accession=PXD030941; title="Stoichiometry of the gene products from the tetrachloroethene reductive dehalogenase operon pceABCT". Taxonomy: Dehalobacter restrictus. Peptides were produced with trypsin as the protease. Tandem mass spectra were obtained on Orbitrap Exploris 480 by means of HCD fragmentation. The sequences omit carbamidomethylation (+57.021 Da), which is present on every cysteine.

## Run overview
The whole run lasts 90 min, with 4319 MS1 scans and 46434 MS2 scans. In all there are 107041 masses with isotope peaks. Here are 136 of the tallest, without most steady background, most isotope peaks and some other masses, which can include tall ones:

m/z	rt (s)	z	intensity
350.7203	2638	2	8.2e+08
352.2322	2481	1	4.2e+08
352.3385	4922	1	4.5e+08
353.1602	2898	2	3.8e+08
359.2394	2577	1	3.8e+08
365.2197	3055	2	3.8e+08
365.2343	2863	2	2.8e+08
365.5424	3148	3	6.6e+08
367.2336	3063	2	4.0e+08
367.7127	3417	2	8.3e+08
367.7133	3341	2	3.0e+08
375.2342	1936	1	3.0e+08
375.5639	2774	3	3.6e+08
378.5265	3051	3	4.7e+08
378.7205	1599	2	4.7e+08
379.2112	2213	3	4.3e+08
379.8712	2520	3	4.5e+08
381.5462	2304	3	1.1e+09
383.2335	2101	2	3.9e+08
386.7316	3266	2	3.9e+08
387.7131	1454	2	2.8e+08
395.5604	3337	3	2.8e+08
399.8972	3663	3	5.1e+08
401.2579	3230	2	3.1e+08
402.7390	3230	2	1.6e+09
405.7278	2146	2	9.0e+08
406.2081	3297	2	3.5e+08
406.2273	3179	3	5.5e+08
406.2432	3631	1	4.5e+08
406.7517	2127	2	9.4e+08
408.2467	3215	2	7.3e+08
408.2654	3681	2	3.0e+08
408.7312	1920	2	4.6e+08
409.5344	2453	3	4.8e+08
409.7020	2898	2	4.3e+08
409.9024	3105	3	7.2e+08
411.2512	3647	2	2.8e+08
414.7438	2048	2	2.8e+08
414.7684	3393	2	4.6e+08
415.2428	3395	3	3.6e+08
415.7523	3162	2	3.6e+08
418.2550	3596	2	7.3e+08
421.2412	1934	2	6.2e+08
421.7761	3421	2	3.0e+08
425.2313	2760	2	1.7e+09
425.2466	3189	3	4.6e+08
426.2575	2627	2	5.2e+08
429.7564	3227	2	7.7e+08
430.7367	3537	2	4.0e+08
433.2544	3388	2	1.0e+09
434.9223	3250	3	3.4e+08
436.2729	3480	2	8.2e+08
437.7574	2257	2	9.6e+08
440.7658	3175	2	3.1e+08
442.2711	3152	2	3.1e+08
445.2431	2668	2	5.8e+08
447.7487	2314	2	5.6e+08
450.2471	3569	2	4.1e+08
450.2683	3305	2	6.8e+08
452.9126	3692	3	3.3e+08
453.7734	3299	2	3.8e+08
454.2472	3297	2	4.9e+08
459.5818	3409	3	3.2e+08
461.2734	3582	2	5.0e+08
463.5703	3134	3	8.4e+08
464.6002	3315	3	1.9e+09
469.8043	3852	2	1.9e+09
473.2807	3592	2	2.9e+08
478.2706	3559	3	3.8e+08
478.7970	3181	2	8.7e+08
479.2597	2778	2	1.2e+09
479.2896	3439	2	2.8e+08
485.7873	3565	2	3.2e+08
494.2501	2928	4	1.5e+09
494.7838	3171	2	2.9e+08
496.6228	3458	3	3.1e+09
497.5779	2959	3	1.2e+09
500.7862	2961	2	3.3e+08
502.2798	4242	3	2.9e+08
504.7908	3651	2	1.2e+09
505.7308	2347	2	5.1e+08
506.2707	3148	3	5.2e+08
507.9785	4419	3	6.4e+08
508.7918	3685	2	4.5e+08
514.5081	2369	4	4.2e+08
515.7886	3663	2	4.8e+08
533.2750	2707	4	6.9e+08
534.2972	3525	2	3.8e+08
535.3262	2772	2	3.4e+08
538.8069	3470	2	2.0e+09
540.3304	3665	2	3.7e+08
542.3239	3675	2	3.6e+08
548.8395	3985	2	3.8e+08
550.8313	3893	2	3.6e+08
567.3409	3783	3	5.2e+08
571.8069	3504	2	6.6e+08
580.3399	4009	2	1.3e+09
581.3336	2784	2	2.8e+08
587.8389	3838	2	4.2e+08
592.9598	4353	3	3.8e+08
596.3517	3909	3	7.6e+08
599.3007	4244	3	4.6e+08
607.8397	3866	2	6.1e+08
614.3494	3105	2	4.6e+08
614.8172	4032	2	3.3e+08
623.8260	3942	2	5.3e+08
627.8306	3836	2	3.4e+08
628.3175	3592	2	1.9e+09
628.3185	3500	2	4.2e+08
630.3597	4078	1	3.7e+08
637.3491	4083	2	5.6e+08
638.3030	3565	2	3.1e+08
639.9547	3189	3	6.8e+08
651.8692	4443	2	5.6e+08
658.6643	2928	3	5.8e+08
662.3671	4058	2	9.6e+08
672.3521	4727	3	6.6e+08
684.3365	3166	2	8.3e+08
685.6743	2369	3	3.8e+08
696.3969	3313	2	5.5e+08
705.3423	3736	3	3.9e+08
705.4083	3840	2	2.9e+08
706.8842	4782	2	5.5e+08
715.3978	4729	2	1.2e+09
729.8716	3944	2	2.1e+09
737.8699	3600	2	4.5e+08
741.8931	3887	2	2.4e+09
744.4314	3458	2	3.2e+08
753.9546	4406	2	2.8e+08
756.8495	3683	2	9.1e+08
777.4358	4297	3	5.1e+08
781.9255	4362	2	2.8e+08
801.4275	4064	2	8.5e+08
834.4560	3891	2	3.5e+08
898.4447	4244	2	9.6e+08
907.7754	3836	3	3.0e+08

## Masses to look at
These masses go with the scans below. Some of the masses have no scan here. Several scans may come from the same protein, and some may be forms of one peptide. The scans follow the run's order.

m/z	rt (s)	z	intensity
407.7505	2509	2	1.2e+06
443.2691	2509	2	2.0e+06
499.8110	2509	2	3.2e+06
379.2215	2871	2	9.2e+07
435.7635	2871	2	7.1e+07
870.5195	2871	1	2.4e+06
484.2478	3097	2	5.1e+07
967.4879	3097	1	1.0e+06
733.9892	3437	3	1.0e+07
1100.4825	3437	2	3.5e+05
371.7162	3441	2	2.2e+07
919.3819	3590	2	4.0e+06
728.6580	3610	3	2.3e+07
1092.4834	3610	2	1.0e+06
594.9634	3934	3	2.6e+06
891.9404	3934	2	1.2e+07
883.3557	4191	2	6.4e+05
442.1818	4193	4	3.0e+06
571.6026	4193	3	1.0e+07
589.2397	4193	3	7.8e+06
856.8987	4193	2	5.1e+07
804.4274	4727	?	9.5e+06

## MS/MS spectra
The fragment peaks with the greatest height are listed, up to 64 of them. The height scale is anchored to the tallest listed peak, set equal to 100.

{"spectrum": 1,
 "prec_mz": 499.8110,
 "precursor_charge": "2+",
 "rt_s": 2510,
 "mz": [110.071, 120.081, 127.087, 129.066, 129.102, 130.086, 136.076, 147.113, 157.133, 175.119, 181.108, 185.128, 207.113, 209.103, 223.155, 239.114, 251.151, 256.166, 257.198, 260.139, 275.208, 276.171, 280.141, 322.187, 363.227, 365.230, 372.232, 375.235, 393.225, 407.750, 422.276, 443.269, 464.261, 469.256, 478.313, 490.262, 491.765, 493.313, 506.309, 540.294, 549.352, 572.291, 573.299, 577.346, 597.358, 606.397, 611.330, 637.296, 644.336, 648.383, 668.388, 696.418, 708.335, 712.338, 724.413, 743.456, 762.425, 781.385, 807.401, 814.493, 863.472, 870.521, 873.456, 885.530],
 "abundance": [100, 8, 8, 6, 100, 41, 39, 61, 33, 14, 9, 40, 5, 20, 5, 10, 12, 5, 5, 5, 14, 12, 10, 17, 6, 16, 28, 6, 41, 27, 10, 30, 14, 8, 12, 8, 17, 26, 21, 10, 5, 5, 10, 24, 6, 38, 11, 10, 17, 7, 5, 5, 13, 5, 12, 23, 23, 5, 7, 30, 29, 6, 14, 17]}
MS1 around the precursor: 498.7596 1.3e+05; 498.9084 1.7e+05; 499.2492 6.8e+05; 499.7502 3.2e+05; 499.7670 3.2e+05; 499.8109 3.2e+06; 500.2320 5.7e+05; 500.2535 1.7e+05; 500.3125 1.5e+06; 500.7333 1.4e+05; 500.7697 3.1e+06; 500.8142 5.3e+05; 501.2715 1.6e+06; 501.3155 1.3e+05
Peak identities:
- y1-H2O, 129.102
- H immonium, 110.071
- y1, 147.113
- y1-NH3, 130.086
- b4, 393.225
- b2, 185.128
- y5, 606.397
- a2, 157.133
- y7, 814.493
- y8^2, 443.269
- y6^2, 372.232
- y7^2, 407.750
- y4, 493.313
- b6, 577.346
- y6, 743.456
- b5, 506.309
- internal AH, 209.103
- internal AHL, 322.187
- y8, 885.530
- a4, 365.230
- y2, 275.208
- internal FK, 276.171
- internal HL, 251.151
- b7, 724.413
- a5, 478.313
- internal AAH, 280.141
- y3, 422.276
- internal AH-CO, 181.108
- internal HLAF, 469.256
- F immonium, 120.081
- a7, 696.418
- internal HL-CO, 223.155
- a6, 549.352
- y2-H2O, 257.198
- b3, 256.166
Proposed peptides:
1. LAAHLAFKK	almost certain
Probably mixed in: GAYAM(ox)DISR, 2+, precursor 500.23. Ions: b2 129.066, y1 175.119, y3 375.235, y4 490.262, y5 637.296, y6 708.335

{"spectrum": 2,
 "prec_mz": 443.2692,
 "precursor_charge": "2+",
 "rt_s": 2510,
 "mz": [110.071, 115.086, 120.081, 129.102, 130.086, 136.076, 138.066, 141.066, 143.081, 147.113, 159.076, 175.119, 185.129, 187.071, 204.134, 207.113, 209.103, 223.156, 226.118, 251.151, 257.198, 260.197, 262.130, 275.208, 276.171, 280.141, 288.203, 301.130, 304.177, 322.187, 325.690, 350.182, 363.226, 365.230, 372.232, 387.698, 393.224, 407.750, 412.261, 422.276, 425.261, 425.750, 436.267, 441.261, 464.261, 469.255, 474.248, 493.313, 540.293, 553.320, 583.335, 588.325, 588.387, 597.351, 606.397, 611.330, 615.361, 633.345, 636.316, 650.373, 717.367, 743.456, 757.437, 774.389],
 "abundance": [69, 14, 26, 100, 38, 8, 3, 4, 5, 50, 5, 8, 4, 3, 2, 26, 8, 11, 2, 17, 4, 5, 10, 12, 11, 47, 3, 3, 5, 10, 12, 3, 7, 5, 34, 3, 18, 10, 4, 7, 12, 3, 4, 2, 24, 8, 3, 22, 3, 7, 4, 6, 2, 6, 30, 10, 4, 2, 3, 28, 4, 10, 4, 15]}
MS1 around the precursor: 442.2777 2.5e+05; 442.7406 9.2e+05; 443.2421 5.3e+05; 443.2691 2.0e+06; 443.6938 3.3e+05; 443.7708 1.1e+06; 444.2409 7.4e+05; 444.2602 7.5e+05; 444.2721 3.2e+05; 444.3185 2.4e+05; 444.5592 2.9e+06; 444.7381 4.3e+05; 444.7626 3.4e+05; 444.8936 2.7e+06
Compared with scan 1, this peptide measures about 113.08 Da lighter. The two peak together, so the shorter may have broken off the longer in the ion source. Shared peaks include that scan's y1, y2, y3, y4, y5, y6, y6^2 and y7^2. Shifted by that mass: that scan's b3 to 143.081 (b2 here), b4 to 280.141 (b3 here), b5 to 393.224 (b4 here), b6 to 464.261 (b5 here), b7 to 611.330 (b6 here).
Peak identities:
- y1-H2O, 129.102
- H immonium, 110.071
- y1, 147.113
- b3, 280.141
- y1-NH3, 130.086
- y6^2, 372.232
- y5, 606.397
- F immonium, 120.081
- b5, 464.261
- y4, 493.313
- b4, 393.224
- internal HL, 251.151
- a2, 115.086
- y2, 275.208
- internal FK, 276.171
- internal HL-CO, 223.156
- internal AHL, 322.187
- b6, 611.330
- b3-H2O, 262.130
- y7^2, 407.750
- y6, 743.456
- internal AH, 209.103
- internal HLAF, 469.255
- y3, 422.276
- b2, 143.081
- a4, 365.230
- a6, 583.335
- internal LA, 185.129
- a5, 436.267
- y2-H2O, 257.198
Proposed peptides:
1. AAHLAFKK	almost certain

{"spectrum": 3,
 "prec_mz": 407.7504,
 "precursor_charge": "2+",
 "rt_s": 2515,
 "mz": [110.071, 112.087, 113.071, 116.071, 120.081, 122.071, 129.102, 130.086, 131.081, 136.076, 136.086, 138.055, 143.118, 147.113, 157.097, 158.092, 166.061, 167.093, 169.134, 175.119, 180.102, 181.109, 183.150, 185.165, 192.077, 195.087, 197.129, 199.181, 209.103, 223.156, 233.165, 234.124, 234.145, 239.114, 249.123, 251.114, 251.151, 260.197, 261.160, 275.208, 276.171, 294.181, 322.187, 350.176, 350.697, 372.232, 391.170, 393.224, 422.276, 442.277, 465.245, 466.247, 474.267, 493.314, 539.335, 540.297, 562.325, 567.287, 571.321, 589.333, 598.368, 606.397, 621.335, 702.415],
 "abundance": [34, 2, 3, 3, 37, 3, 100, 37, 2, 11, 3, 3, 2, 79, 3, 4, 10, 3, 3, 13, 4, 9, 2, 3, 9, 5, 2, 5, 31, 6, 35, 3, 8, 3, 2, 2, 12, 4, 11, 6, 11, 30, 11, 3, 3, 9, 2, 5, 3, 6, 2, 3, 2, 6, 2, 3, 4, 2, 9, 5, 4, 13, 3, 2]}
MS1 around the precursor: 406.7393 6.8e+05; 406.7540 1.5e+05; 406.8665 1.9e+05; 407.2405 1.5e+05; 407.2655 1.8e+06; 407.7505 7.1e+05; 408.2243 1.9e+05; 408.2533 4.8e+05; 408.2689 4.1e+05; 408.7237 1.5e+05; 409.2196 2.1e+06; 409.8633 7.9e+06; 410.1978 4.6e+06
Relative to scan 2, this peptide measures about 71.04 Da lighter. The two peak together, so the shorter may have broken off the longer in the ion source. The peaks in common include scan 2's y1, y2, y3, y4, y5 and y6^2. Moved by the same mass: that scan's b3 to 209.103 (b2 here), b4 to 322.187 (b3 here), b5 to 393.224 (b4 here), b6 to 540.297 (b5 here).
Peak identities:
- y1-H2O, 129.102
- y1, 147.113
- y1-NH3, 130.086
- F immonium, 120.081
- H immonium, 110.071
- b2, 209.103
- y5, 606.397
- internal HL, 251.151
- b3, 322.187
- internal FK, 276.171
- y6^2, 372.232
- a2, 181.109
- y4, 493.314
- y2, 275.208
- internal HL-CO, 223.156
- b4, 393.224
- b5, 540.297
- y3, 422.276
Proposed peptides:
1. AHLAFKK	almost certain

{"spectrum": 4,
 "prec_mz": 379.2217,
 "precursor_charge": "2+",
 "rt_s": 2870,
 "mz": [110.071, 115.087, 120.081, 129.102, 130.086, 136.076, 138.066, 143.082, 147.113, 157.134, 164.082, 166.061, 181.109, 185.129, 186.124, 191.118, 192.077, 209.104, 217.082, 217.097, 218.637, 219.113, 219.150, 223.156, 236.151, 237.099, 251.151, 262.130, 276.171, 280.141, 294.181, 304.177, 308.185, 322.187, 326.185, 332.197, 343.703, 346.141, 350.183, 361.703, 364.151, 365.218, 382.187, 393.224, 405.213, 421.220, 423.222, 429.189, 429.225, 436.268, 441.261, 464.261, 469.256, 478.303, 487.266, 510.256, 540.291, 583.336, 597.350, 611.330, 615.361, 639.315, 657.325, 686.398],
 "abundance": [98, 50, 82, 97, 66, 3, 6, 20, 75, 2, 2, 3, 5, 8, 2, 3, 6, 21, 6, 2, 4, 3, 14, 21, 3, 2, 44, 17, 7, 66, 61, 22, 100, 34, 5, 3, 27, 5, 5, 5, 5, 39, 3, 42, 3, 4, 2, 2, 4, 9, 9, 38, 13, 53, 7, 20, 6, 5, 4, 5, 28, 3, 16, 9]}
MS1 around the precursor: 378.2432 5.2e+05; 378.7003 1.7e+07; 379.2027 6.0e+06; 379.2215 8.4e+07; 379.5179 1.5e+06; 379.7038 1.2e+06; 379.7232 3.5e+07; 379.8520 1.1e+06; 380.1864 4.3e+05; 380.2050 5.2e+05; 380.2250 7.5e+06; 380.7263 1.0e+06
Compared with scan 2, the neutral mass is about 128.10 Da lighter. Shared peaks include that scan's b2, b3, b4, b5, b6 and y1. Shifted by that mass, divided by the ion's charge: scan 2's y3 to 294.181 (y2 here), y4 to 365.218 (y3 here), y5 to 478.303 (y4 here), y6 to 615.361 (y5 here), y6^2 to 308.185 (y5^2 here).
Peak identities:
- y5^2, 308.185
- H immonium, 110.071
- y1-H2O, 129.102
- F immonium, 120.081
- y1, 147.113
- b3, 280.141
- y1-NH3, 130.086
- y2, 294.181
- y4, 478.303
- a2, 115.087
- internal HL, 251.151
- b4, 393.224
- y3, 365.218
- b5, 464.261
- internal AHL, 322.187
- y5, 615.361
- y6^2, 343.703
- internal AH, 209.104
- internal HL-CO, 223.156
- b2, 143.082
- b3-H2O, 262.130
- internal HLAF, 469.256
- a5, 436.268
- y6, 686.398
- internal LA, 185.129
- y2-H2O, 276.171
- b6, 611.330
- a6, 583.336
- internal AH-CO, 181.109
- internal AF, 219.113
- internal AF-CO, 191.118
- internal LAF, 332.197
- internal LA-CO, 157.134
Proposed peptides:
1. AAHLAFK	almost certain

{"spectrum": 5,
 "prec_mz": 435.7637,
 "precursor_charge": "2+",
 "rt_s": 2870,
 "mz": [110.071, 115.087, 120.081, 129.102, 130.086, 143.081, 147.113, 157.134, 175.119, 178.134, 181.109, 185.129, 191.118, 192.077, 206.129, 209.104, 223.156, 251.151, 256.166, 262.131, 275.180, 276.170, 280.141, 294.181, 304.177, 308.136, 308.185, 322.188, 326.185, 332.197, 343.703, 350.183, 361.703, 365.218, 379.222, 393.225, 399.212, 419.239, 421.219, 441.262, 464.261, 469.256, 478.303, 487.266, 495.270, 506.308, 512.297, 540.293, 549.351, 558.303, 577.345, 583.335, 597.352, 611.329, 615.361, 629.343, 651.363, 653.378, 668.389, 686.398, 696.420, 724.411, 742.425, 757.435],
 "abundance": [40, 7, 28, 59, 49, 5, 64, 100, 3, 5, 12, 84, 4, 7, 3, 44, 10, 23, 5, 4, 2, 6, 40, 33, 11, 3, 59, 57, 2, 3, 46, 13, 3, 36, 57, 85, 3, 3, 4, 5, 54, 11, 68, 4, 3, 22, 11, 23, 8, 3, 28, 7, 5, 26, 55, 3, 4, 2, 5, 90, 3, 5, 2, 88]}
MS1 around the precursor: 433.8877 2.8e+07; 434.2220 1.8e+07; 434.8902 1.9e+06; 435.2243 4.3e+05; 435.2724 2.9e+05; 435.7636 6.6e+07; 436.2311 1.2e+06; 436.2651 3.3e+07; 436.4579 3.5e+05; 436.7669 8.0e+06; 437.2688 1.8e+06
Against scan 4, this peptide measures about 113.08 Da heavier. The two peak together, so the shorter may have broken off the longer in the ion source. Shared peaks include that scan's y1, y2, y3, y4, y5, y5^2, y6 and y6^2. Shifted by that mass: that scan's b2 to 256.166 (b3 here), b3 to 393.225 (b4 here), b4 to 506.308 (b5 here), b5 to 577.345 (b6 here), b6 to 724.411 (b7 here).
Peak identities:
- a2, 157.134
- y6, 686.398
- y7, 757.435
- b4, 393.225
- b2, 185.129
- y4, 478.303
- y1, 147.113
- y5^2, 308.185
- y1-H2O, 129.102
- internal AHL, 322.188
- y7^2, 379.222
- y5, 615.361
- y1-NH3, 130.086
- y6^2, 343.703
- internal AH, 209.104
- internal AAH, 280.141
- H immonium, 110.071
- y3, 365.218
- y2, 294.181
- F immonium, 120.081
- b6, 577.345
- internal HL, 251.151
- b5, 506.308
- internal AH-CO, 181.109
- internal HLAF, 469.256
- internal HL-CO, 223.156
- a6, 549.351
- internal AA-CO, 115.087
- y2-H2O, 276.170
- b7, 724.411
- b3, 256.166
- internal AA, 143.081
- a7, 696.420
- internal LAF, 332.197
Proposed peptides:
1. LAAHLAFK	almost certain

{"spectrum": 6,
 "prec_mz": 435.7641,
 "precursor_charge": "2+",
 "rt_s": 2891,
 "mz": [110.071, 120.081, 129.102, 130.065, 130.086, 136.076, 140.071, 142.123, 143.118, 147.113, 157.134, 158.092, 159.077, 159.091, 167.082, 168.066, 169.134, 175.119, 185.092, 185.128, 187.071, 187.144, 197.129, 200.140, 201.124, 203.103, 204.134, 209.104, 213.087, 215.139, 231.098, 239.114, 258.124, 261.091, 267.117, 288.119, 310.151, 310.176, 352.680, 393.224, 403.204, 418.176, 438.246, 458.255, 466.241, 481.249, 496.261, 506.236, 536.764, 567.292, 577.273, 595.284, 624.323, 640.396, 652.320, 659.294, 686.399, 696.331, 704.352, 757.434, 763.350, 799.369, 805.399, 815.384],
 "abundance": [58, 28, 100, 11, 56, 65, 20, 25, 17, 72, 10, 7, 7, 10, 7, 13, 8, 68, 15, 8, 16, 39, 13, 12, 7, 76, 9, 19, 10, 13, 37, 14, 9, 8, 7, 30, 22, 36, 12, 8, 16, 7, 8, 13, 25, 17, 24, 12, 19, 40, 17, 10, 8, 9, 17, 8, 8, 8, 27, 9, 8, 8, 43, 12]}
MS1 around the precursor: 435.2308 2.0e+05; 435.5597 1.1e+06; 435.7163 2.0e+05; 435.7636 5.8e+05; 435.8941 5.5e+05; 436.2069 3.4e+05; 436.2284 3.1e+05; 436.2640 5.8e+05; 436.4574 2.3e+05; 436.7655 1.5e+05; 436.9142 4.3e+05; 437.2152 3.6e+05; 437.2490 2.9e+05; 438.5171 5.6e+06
Same precursor as scan 5 and at about the same time. Shared peaks include scan 5's b2, b4, y1, y6 and y7.
Peak identities:
- y1-H2O, 129.102
- y1, 147.113
- H immonium, 110.071
- y1-NH3, 130.086
- F immonium, 120.081
- a2, 157.134
- y7, 757.434
- b2, 185.128
- y6, 686.399
- b4, 393.224
Proposed peptides:
1. LAAHLAFK	almost certain

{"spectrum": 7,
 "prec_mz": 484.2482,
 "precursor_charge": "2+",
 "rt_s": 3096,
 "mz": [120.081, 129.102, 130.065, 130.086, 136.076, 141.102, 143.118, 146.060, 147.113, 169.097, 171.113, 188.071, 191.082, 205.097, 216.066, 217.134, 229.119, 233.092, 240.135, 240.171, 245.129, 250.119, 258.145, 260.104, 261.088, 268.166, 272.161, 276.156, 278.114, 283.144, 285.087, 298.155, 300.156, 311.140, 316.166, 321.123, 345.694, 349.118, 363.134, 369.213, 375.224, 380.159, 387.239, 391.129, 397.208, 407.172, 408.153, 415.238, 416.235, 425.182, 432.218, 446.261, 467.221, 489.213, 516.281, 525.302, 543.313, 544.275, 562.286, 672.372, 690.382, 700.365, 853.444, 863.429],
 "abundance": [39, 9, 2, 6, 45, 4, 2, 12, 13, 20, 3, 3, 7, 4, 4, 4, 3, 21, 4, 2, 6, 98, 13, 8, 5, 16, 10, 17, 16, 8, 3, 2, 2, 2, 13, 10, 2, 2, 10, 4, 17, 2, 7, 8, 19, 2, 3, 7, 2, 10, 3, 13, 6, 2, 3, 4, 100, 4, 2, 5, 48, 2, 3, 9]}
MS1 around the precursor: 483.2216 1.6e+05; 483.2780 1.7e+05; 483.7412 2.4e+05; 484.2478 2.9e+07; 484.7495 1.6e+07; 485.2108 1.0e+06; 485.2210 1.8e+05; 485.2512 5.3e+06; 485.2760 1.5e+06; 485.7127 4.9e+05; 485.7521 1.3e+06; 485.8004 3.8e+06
Peak identities:
- y5, 543.313
- a2, 250.119
- y6, 690.382
- Y immonium, 136.076
- F immonium, 120.081
- internal PA, 169.097
- internal PAVE, 397.208
- y2, 276.156
- y3, 375.224
- b2, 278.114
- internal PAV, 268.166
- y4, 446.261
- y1, 147.113
- internal FPA, 316.166
- y2-H2O, 258.145
- b3, 425.182
- y5^2, 272.161
- y1-H2O, 129.102
- b2-H2O, 260.104
- internal YF-CO, 283.144
- y1-NH3, 130.086
- internal FP, 245.129
- b2-NH3, 261.088
- y6-H2O, 672.372
- y5-H2O, 525.302
- internal FP-CO, 217.134
- internal PA-CO, 141.102
- y7, 853.444
- internal VE, 229.119
- b3-NH3, 408.153
- internal AV, 171.113
- b3-H2O, 407.172
- y6^2, 345.694
- internal AVE, 300.156
- internal AV-CO, 143.118
- internal YF, 311.140
Proposed peptides:
1. NYFPAVEK	almost certain

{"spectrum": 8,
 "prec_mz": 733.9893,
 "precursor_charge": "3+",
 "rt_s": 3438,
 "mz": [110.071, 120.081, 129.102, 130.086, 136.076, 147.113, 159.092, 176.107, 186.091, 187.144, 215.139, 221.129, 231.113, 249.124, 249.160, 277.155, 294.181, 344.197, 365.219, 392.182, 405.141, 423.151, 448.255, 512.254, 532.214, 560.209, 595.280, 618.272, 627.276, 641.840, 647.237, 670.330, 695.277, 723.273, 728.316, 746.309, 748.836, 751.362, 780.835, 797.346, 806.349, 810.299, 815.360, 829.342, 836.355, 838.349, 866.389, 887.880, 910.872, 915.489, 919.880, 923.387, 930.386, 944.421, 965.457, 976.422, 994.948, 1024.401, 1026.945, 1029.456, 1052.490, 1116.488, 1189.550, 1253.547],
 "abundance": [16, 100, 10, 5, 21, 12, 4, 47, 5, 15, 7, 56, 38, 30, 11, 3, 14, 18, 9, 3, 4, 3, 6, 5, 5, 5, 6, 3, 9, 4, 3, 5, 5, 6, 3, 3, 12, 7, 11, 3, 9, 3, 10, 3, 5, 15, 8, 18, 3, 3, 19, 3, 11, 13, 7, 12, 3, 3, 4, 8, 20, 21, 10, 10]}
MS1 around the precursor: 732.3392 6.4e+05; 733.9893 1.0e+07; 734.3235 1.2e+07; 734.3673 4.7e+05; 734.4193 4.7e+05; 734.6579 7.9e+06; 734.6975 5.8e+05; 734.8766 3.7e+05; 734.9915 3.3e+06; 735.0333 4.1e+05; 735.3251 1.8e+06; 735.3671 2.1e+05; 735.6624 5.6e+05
Peak identities:
- F immonium, 120.081
- a2, 221.129
- b2-H2O, 231.113
- b2, 249.124
- Y immonium, 136.076
- y10, 1116.488
- y10-CH4SO, 1052.490
- y16^2, 919.880
- b3-H2O, 344.197
- y16-CH4SO^2, 887.880
- H immonium, 110.071
- internal TL-CO, 187.144
- y15^2, 838.349
- y2, 294.181
- y17-CH4SO^2, 944.421
- y14-CH4SO^2, 748.836
- y1, 147.113
- y17^2, 976.422
- y8, 930.386
- y14^2, 780.835
- y11, 1253.547
- y11-CH4SO, 1189.550
- y7, 815.360
- y1-H2O, 129.102
- y15-CH4SO^2, 806.349
- y11^2, 627.276
- y3, 365.219
- y9, 1029.456
- y8-CH4SO, 866.389
- internal TL, 215.139
- y9-CH4SO, 965.457
- y7-CH4SO, 751.362
- y11-CH4SO^2, 595.280
- y4-CH4SO, 448.255
- y4, 512.254
- y1-NH3, 130.086
- y18^2, 1026.945
- y18-CH4SO^2, 994.948
- y2-NH3, 277.155
- y7-H2O, 797.346
- y15-H2O^2, 829.342
- y16-H2O^2, 910.872
- y11-H2O^2, 618.272
- internal LYD, 392.182
- internal YDGS, 423.151
Proposed peptides:
1. FTLYDGSYHSVDSSEM(ox)AFK	almost certain

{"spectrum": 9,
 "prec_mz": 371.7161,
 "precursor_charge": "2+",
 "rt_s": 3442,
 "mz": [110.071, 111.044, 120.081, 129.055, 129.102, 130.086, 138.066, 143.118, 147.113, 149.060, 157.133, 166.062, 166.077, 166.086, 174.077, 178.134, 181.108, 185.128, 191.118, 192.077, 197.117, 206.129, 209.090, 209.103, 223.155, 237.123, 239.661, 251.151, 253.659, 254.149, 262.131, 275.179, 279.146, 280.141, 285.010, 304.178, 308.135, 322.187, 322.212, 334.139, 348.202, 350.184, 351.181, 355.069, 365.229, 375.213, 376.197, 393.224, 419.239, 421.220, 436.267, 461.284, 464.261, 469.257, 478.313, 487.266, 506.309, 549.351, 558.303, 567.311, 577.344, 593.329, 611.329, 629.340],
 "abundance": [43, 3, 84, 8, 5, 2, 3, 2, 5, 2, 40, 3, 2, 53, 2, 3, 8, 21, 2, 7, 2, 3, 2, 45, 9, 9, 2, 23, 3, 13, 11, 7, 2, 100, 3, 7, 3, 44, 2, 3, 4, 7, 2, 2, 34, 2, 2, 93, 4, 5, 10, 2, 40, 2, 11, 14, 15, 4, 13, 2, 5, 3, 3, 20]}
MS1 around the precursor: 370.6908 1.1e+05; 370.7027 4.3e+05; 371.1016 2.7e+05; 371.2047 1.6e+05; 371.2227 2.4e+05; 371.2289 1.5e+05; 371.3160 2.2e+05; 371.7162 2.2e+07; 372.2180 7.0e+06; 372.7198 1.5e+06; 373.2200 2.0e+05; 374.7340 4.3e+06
Against scan 5, the neutral mass is about 128.10 Da lighter. Shared peaks include that scan's b2, b4, b5 and b6. Moved by the same mass: scan 5's y2 to 166.086 (y1 here), y3 to 237.123 (y2 here), y5 to 487.266 (y4 here), y6 to 558.303 (y5 here), y7 to 629.340 (y6 here).
Peak identities:
- internal AAH, 280.141
- b4, 393.224
- F immonium, 120.081
- y1, 166.086
- internal AH, 209.103
- internal AHL, 322.187
- H immonium, 110.071
- a2, 157.133
- a4, 365.229
- internal HL, 251.151
- b2, 185.128
- y6, 629.340
- b5, 506.309
- y4, 487.266
- y5, 558.303
- a5, 478.313
- internal HL-CO, 223.155
- y2, 237.123
- internal AH-CO, 181.108
- b6, 577.344
- a6, 549.351
- b5^2, 253.659
- b4^2, 197.117
- b4-H2O, 375.213
- y4-H2O, 469.257
Proposed peptides:
1. LAAHLAF	almost certain

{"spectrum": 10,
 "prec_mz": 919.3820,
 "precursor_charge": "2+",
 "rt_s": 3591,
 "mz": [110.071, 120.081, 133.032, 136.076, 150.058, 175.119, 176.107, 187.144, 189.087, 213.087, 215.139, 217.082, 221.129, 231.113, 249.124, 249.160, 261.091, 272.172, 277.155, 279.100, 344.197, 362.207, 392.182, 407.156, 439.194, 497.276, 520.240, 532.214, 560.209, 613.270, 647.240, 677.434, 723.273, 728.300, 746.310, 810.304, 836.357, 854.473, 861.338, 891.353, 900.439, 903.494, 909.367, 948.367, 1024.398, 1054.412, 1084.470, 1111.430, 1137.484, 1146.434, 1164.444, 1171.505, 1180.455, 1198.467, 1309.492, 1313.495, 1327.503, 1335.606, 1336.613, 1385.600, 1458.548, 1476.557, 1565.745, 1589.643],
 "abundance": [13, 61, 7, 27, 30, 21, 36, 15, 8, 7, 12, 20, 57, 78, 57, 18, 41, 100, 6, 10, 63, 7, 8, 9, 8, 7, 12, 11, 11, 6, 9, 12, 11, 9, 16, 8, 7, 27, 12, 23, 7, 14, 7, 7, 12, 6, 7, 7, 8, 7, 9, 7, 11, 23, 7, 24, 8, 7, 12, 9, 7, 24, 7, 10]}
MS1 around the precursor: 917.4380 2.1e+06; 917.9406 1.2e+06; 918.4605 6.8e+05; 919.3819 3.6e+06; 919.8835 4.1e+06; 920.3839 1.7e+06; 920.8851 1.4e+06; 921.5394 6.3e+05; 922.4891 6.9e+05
Compared with scan 8, this peptide measures about 362.20 Da lighter. Recurring here: that scan's b2. Moved by the same mass: scan 8's y4 to 150.058 (y1 here), y11 to 891.353 (y8 here).
Peak identities:
- b2-H2O, 231.113
- b3-H2O, 344.197
- F immonium, 120.081
- b2, 249.124
- a2, 221.129
- y2-H2O, 261.091
- y1, 150.058
- Y immonium, 136.076
- y12, 1313.495
- y13, 1476.557
- y8, 891.353
- y11, 1198.467
- internal SE, 217.082
- internal LY-CO, 249.160
- internal TL-CO, 187.144
- H immonium, 110.071
- internal TL, 215.139
- y11-H2O, 1180.455
- y14, 1589.643
- y2, 279.100
- b12, 1385.600
- internal LYD, 392.182
- internal SE-CO, 189.087
- internal HSVD, 439.194
- b3, 362.207
- b9, 1084.470
- y13-H2O, 1458.548
- b10, 1171.505
- internal LY, 277.155
- y9, 1054.412
Proposed peptides:
1. FTLYDGSYHSVDSSEM	almost certain

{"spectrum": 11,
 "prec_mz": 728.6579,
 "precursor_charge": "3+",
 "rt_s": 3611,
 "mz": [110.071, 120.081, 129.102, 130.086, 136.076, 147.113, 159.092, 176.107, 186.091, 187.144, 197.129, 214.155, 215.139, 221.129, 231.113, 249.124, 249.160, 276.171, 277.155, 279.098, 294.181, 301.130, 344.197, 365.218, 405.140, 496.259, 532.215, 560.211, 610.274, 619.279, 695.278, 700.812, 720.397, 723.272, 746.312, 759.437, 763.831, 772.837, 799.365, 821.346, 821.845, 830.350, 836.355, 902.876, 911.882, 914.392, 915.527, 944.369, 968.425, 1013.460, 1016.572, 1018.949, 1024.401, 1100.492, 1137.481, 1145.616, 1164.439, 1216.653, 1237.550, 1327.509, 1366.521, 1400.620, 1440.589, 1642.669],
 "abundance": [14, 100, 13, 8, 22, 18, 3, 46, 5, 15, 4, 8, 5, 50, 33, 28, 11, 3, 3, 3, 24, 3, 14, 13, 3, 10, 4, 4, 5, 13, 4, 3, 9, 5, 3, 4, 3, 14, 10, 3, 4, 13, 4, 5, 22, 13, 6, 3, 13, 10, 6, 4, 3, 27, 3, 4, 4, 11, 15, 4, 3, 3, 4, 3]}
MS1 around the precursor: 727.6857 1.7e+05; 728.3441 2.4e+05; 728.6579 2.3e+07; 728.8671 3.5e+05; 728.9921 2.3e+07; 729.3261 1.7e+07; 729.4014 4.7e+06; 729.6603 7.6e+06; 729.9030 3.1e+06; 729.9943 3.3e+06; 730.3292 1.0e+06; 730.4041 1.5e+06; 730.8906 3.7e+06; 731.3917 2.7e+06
Compared with scan 8, the neutral mass is about 15.99 Da lighter. Shared peaks include that scan's b2, y1, y2 and y3. Shifted by that mass: scan 8's y4 to 496.259, y7 to 799.365, y8 to 914.392, y9 to 1013.460, y10 to 1100.492.
Peak identities:
- F immonium, 120.081
- a2, 221.129
- b2-H2O, 231.113
- b2, 249.124
- y10, 1100.492
- y2, 294.181
- Y immonium, 136.076
- y16^2, 911.882
- y1, 147.113
- internal TL-CO, 187.144
- y11, 1237.550
- b3-H2O, 344.197
- H immonium, 110.071
- y14^2, 772.837
- y15^2, 830.350
- y1-H2O, 129.102
- y8, 914.392
- y3, 365.218
- y17^2, 968.425
- y11^2, 619.279
- y9, 1013.460
- y4, 496.259
- y7, 799.365
- y1-NH3, 130.086
- internal TL, 215.139
- y16-H2O^2, 902.876
- y11-H2O^2, 610.274
- y18^2, 1018.949
- internal TL-H2O, 197.129
- y15-NH3^2, 821.845
- y2-NH3, 277.155
- y12, 1400.620
- internal YD, 279.098
- y2-H2O, 276.171
- y12^2, 700.812
- internal YH, 301.130
- y14-H2O^2, 763.831
- y15-H2O^2, 821.346
- y15-NH3, 1642.669
Proposed peptides:
1. FTLYDGSYHSVDSSEMAFK	almost certain
Probably mixed in: QIAETGVDIISVGR, 2+, precursor 729.40. Ions: y7 759.437, y9 915.527, y10 1016.572, y11 1145.616, y12 1216.653

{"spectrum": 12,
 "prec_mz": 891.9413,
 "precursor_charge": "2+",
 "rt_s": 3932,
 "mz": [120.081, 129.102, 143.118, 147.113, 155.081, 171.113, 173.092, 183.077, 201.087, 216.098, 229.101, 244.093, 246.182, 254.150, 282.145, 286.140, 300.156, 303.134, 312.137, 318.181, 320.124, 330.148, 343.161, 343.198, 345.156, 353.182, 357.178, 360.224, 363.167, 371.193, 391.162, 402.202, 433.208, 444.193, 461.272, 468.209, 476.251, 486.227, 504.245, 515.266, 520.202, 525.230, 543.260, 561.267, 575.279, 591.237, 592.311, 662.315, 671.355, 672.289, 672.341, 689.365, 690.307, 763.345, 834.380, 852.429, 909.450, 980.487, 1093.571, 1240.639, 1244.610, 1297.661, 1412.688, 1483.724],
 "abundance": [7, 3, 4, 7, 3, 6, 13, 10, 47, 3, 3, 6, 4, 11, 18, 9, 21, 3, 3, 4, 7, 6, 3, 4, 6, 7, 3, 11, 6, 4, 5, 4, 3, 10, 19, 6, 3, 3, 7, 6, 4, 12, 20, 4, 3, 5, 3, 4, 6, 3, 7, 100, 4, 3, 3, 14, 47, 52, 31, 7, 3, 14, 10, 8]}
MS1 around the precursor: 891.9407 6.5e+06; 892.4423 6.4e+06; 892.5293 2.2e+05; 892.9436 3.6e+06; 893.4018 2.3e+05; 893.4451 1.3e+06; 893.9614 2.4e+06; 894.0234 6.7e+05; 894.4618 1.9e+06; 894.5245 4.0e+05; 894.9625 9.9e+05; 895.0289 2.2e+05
Peak identities:
- y6, 689.365
- y9, 980.487
- y8, 909.450
- b2, 201.087
- y10, 1093.571
- b3, 300.156
- internal PMTNV, 543.260
- y4, 461.272
- b3-H2O, 282.145
- y12, 1297.661
- y7, 852.429
- a2, 173.092
- b6-H2O, 525.230
- y3, 360.224
- internal PMTN, 444.193
- b2-H2O, 183.077
- y13, 1412.688
- internal VAD, 286.140
- y14, 1483.724
- F immonium, 120.081
- b4-H2O, 353.182
- internal DGF, 320.124
- y11, 1240.639
- y1, 147.113
- y6-NH3, 672.341
- b5-H2O, 468.209
- internal ADG, 244.093
- internal AV, 171.113
- y6-H2O, 671.355
- internal PMT, 330.148
- internal ADGF, 391.162
- b4, 371.193
- y3-NH3, 343.198
- y2, 246.182
- internal GFL, 318.181
- a7, 662.315
- b7, 690.307
- internal AV-CO, 143.118
- y1-H2O, 129.102
- internal PMT-H2O, 312.137
- y5, 592.311
- internal PM, 229.101
- internal TN, 216.098
- internal DGFL, 433.208
- internal VADG, 343.161
- internal AVAD, 357.178
Proposed peptides:
1. EAVADGFLAGYPMTNVK	almost certain

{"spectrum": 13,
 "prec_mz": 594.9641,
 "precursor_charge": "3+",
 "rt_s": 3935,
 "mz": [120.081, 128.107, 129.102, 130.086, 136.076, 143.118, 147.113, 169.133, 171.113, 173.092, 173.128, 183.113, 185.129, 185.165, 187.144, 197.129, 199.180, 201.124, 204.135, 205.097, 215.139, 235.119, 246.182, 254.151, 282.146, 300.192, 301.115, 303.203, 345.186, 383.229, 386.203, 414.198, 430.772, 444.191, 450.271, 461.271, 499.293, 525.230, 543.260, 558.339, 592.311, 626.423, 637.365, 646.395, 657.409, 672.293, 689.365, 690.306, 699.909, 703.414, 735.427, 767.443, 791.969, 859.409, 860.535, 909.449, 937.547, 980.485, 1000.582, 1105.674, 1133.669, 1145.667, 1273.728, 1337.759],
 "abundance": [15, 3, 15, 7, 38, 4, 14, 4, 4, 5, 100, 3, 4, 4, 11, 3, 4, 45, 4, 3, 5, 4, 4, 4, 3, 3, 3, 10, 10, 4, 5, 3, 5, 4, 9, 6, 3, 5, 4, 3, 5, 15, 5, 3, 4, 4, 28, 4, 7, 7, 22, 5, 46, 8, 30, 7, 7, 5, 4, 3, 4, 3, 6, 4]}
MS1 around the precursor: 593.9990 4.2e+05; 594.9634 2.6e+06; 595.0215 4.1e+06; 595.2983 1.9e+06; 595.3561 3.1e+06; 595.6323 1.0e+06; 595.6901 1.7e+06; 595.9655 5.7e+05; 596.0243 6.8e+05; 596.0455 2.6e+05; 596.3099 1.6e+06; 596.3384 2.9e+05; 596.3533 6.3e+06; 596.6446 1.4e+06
The same neutral mass as scan 12, at another charge and at about the same time. Recurring here: scan 12's b7, y1, y2, y4, y5, y6, y8 and y9.
Peak identities:
- Y immonium, 136.076
- y6, 689.365
- F immonium, 120.081
- y1-H2O, 129.102
- y1, 147.113
- y6^2, 345.186
- y1-NH3, 130.086
- y8, 909.449
- y4, 461.271
- b6-H2O, 525.230
- y9, 980.485
- a2, 173.092
- y5, 592.311
- internal PMTNV, 543.260
- b7, 690.306
- b7-H2O, 672.293
- y2, 246.182
- internal PMTN, 444.191
- b3-H2O, 282.146
Proposed peptides:
1. EAVADGFLAGYPMTNVK	almost certain
Probably mixed in: TVIALREPSLGPVFGVK, 3+, precursor 595.02. Ions: b2 201.124, y3 303.203, y4 450.271, y6 646.395, y7 703.414, y10 1000.582

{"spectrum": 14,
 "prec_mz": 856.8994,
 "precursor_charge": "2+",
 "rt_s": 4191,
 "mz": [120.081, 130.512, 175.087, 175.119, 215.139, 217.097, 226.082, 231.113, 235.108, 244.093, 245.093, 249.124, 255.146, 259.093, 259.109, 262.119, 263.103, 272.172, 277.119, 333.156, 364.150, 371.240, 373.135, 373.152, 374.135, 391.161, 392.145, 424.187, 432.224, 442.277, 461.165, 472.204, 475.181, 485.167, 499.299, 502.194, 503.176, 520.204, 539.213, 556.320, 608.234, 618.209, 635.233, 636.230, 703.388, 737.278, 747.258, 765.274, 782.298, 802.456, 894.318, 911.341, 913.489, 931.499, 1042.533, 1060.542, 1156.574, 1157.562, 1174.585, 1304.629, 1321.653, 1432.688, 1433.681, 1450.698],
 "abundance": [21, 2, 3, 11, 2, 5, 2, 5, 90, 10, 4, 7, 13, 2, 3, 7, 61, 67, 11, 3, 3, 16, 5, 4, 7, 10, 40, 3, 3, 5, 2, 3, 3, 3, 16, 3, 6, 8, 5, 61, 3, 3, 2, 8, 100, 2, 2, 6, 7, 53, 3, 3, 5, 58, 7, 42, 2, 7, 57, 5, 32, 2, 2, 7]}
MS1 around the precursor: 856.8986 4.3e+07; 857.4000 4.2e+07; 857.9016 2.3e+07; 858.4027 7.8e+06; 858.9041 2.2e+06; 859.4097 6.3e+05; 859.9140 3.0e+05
Peak identities:
- y7, 703.388
- a2, 235.108
- y2, 272.172
- y6, 556.320
- b2, 263.103
- y9, 931.499
- y11, 1174.585
- y8, 802.456
- y10, 1060.542
- b3, 392.145
- y12, 1321.653
- F immonium, 120.081
- y3, 371.240
- y5, 499.299
- y2-NH3, 255.146
- y1, 175.119
- internal FE, 277.119
- internal EFN, 391.161
- internal NE, 244.093
- b5-NH3, 636.230
- internal EFNE, 520.204
- y11-NH3, 1157.562
- b6, 782.298
- b3-H2O, 374.135
- y13, 1450.698
- internal FN, 262.119
- internal FE-CO, 249.124
- y10-H2O, 1042.533
- b6-NH3, 765.274
- internal NEE, 373.135
- y12-NH3, 1304.629
- y4, 442.277
- b4, 539.213
- y9-H2O, 913.489
- b2-H2O, 245.093
- internal EFN-H2O, 373.152
- internal FE-H2O, 259.109
- b7-NH3, 894.318
- a3, 364.150
- b7, 911.341
- internal FGGA, 333.156
- internal NEEV, 472.204
- internal FEF, 424.187
- internal EE, 259.093
- y11-H2O, 1156.574
- internal NE-H2O, 226.082
- y13-NH3, 1433.681
- y13-H2O, 1432.688
Proposed peptides:
1. DFEFNEEVFGGAVPR	almost certain

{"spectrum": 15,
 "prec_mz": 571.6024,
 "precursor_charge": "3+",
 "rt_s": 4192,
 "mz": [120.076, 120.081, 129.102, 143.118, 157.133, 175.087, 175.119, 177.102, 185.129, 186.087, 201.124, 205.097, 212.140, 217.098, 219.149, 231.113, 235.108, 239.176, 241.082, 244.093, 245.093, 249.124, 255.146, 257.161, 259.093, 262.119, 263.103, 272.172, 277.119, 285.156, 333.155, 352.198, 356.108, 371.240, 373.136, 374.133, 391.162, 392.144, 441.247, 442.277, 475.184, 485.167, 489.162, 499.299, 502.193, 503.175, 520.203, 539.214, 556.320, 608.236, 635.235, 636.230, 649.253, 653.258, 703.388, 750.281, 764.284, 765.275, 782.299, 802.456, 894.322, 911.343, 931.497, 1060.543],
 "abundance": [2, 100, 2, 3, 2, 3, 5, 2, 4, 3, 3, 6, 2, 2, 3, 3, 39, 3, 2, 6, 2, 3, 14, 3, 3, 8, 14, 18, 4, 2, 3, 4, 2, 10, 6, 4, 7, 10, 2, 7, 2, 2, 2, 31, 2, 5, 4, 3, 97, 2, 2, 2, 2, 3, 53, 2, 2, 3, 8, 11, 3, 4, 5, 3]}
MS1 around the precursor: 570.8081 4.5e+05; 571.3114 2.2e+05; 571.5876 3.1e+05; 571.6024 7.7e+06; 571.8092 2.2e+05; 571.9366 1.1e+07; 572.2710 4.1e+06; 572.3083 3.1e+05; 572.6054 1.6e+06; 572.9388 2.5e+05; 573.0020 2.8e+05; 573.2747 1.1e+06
Same neutral mass as scan 14, in a different charge state and at about the same time. The peaks in common include that scan's y3, y4, y5, y6, y7, y8, y9 and y10.
Peak identities:
- F immonium, 120.081
- y6, 556.320
- y7, 703.388
- a2, 235.108
- y5, 499.299
- y2, 272.172
- y2-NH3, 255.146
- b2, 263.103
- y8, 802.456
- b3, 392.144
- y3, 371.240
- b6, 782.299
- internal FN, 262.119
- y4, 442.277
- internal EFN, 391.162
- internal NE, 244.093
- internal FG, 205.097
- internal NEE, 373.136
- y1, 175.119
- y9, 931.497
- y7^2, 352.198
- b7, 911.343
- internal EFNE, 520.203
- b3-H2O, 374.133
- internal FE, 277.119
- internal FE-CO, 249.124
- b5, 653.258
- b6-NH3, 765.275
- internal FGGA, 333.155
- y10, 1060.543
- internal EE, 259.093
- b7-NH3, 894.322
- b4, 539.214
- internal GGA, 186.087
- internal FG-CO, 177.102
- b2-H2O, 245.093
- b6-H2O, 764.284
- b5-NH3, 636.230
- internal EE-H2O, 241.082
- internal GGAV, 285.156
Proposed peptides:
1. DFEFNEEVFGGAVPR	almost certain

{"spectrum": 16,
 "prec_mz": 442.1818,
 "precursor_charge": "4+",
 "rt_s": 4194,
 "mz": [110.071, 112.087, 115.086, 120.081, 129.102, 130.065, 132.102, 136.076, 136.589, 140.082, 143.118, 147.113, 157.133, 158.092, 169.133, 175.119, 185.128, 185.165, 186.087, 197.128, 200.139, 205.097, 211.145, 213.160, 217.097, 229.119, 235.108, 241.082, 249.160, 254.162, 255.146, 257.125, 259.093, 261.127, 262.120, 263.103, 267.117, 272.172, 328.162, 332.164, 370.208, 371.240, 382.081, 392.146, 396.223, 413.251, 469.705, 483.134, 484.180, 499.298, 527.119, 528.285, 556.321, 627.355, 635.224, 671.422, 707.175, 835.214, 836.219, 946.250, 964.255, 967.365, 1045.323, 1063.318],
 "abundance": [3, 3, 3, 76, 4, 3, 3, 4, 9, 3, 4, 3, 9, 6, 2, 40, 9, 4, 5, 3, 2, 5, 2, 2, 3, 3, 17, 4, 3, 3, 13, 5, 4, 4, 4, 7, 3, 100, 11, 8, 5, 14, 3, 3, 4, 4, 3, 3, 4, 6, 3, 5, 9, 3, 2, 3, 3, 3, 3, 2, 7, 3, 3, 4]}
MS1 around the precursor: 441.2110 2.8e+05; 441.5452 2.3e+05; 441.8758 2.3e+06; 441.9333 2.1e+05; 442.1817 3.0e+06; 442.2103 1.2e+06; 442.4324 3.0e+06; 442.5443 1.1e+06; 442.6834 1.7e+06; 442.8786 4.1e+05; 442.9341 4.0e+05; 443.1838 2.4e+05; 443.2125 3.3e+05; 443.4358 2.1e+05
Compared with scan 15, this peptide measures about 52.91 Da heavier. Shared peaks include that scan's b2, b3, y1, y2, y3, y5 and y6. Moved by the same mass: that scan's b6 to 835.214, b7 to 964.255.
Peak identities:
- y2, 272.172
- F immonium, 120.081
- y1, 175.119
- a2, 235.108
- y3, 371.240
- y2-NH3, 255.146
- y6, 556.321
- y2^2, 136.589
- b2, 263.103
- b7, 964.255
- y1-NH3, 158.092
- y5, 499.298
- internal FG, 205.097
- internal GGA, 186.087
- b8, 1063.318
- internal FN, 262.120
- y2-H2O, 254.162
- internal EV, 229.119
- internal VP, 197.128
- b3, 392.146
- R-NH3 immonium, 112.087
- b6+i, 836.219
- b6, 835.214
- b7-H2O, 946.250
- internal VP-CO, 169.133
Proposed peptides:
1. DFEFNEEVFGGAVPR + an iron(III) ion in place of three protons (+52.911 Da) (site open)	highly likely

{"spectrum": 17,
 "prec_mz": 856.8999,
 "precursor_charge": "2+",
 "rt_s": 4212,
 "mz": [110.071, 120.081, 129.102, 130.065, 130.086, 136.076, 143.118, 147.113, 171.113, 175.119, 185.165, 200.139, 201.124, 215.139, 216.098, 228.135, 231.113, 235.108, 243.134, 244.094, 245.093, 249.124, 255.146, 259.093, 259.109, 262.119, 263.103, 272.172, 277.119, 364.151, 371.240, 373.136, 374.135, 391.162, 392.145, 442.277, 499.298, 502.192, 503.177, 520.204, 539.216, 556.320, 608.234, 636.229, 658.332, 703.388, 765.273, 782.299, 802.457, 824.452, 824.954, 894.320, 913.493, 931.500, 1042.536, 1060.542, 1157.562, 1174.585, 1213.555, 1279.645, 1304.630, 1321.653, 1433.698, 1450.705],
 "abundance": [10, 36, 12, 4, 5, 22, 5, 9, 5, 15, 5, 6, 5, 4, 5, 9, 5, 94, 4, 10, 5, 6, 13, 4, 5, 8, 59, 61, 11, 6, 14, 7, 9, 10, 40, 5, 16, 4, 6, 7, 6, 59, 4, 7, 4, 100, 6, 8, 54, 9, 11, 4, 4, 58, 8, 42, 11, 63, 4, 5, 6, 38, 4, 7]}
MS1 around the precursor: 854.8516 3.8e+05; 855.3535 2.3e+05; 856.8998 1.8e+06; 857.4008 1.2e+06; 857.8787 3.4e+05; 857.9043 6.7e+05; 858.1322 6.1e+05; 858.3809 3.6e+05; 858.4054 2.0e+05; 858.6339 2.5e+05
The same neutral mass as scan 15, at another charge and at about the same time. The peaks in common include that scan's y3, y4, y5, y6, y7, y8, y9 and y10.
Peak identities:
- y7, 703.388
- a2, 235.108
- y11, 1174.585
- y2, 272.172
- b2, 263.103
- y6, 556.320
- y9, 931.500
- y8, 802.457
- y10, 1060.542
- b3, 392.145
- y12, 1321.653
- F immonium, 120.081
- y5, 499.298
- y1, 175.119
- y3, 371.240
- y2-NH3, 255.146
- internal FE, 277.119
- y11-NH3, 1157.562
- internal NE, 244.094
- internal EFN, 391.162
- b3-H2O, 374.135
- internal GAV, 228.135
- internal FN, 262.119
- b6, 782.299
- y10-H2O, 1042.536
- internal EFNE, 520.204
- b5-NH3, 636.229
- internal NEE, 373.136
- y13, 1450.705
- y12-NH3, 1304.630
- b6-NH3, 765.273
- internal FE-CO, 249.124
- a3, 364.151
- b4, 539.216
- internal AV, 171.113
- b2-H2O, 245.093
- internal NE-CO, 216.098
- y4, 442.277
- internal FE-H2O, 259.109
- internal AV-CO, 143.118
- y9-H2O, 913.493
- internal EE, 259.093
- b7-NH3, 894.320
Proposed peptides:
1. DFEFNEEVFGGAVPR	almost certain

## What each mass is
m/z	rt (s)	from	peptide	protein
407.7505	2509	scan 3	AHLAFKK	Elongation factor G (A0A857DHC2)
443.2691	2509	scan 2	AAHLAFKK	Elongation factor G (A0A857DHC2)
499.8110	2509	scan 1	LAAHLAFKK	Elongation factor G (A0A857DHC2)
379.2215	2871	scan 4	AAHLAFK	Elongation factor G (A0A857DHC2)
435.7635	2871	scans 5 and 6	LAAHLAFK	Elongation factor G (A0A857DHC2)
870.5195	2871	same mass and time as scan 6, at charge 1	LAAHLAFK	Elongation factor G (A0A857DHC2)
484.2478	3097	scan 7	NYFPAVEK	Elongation factor G (A0A857DHC2)
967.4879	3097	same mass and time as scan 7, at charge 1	NYFPAVEK	Elongation factor G (A0A857DHC2)
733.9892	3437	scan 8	FTLYDGSYHSVDSSEM(ox)AFK	Elongation factor G (A0A857DHC2)
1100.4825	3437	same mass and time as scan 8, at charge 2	FTLYDGSYHSVDSSEM(ox)AFK	Elongation factor G (A0A857DHC2)
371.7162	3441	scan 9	LAAHLAF	Elongation factor G (A0A857DHC2)
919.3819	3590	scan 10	FTLYDGSYHSVDSSEM	Elongation factor G (A0A857DHC2)
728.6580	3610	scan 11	FTLYDGSYHSVDSSEMAFK	Elongation factor G (A0A857DHC2)
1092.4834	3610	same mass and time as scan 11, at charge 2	FTLYDGSYHSVDSSEMAFK	Elongation factor G (A0A857DHC2)
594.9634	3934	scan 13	EAVADGFLAGYPMTNVK	Elongation factor G (A0A857DHC2)
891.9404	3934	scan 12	EAVADGFLAGYPMTNVK	Elongation factor G (A0A857DHC2)
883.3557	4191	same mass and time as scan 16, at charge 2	DFEFNEEVFGGAVPR with an iron(III) ion in place of three protons (+52.911 Da); the site is not settled	Elongation factor G (A0A857DHC2)
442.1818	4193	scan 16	DFEFNEEVFGGAVPR plus an iron(III) ion in place of three protons (+52.911 Da), site not determined	Elongation factor G (A0A857DHC2)
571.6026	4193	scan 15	DFEFNEEVFGGAVPR	Elongation factor G (A0A857DHC2)
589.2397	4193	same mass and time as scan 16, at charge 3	DFEFNEEVFGGAVPR, carrying an iron(III) ion in place of three protons (+52.911 Da) at an undetermined site	Elongation factor G (A0A857DHC2)
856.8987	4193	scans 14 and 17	DFEFNEEVFGGAVPR	Elongation factor G (A0A857DHC2)
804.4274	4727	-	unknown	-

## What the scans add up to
- Scans 1, 2, 3, 4, 5, 6, 7, 8, 9, 10, 11, 12, 13, 14, 15, 16 and 17: 11 peptides of Elongation factor G (GQ588_08695, A0A857DHC2). These scans cover residues 482-504 and 508-552 of its 659 residues.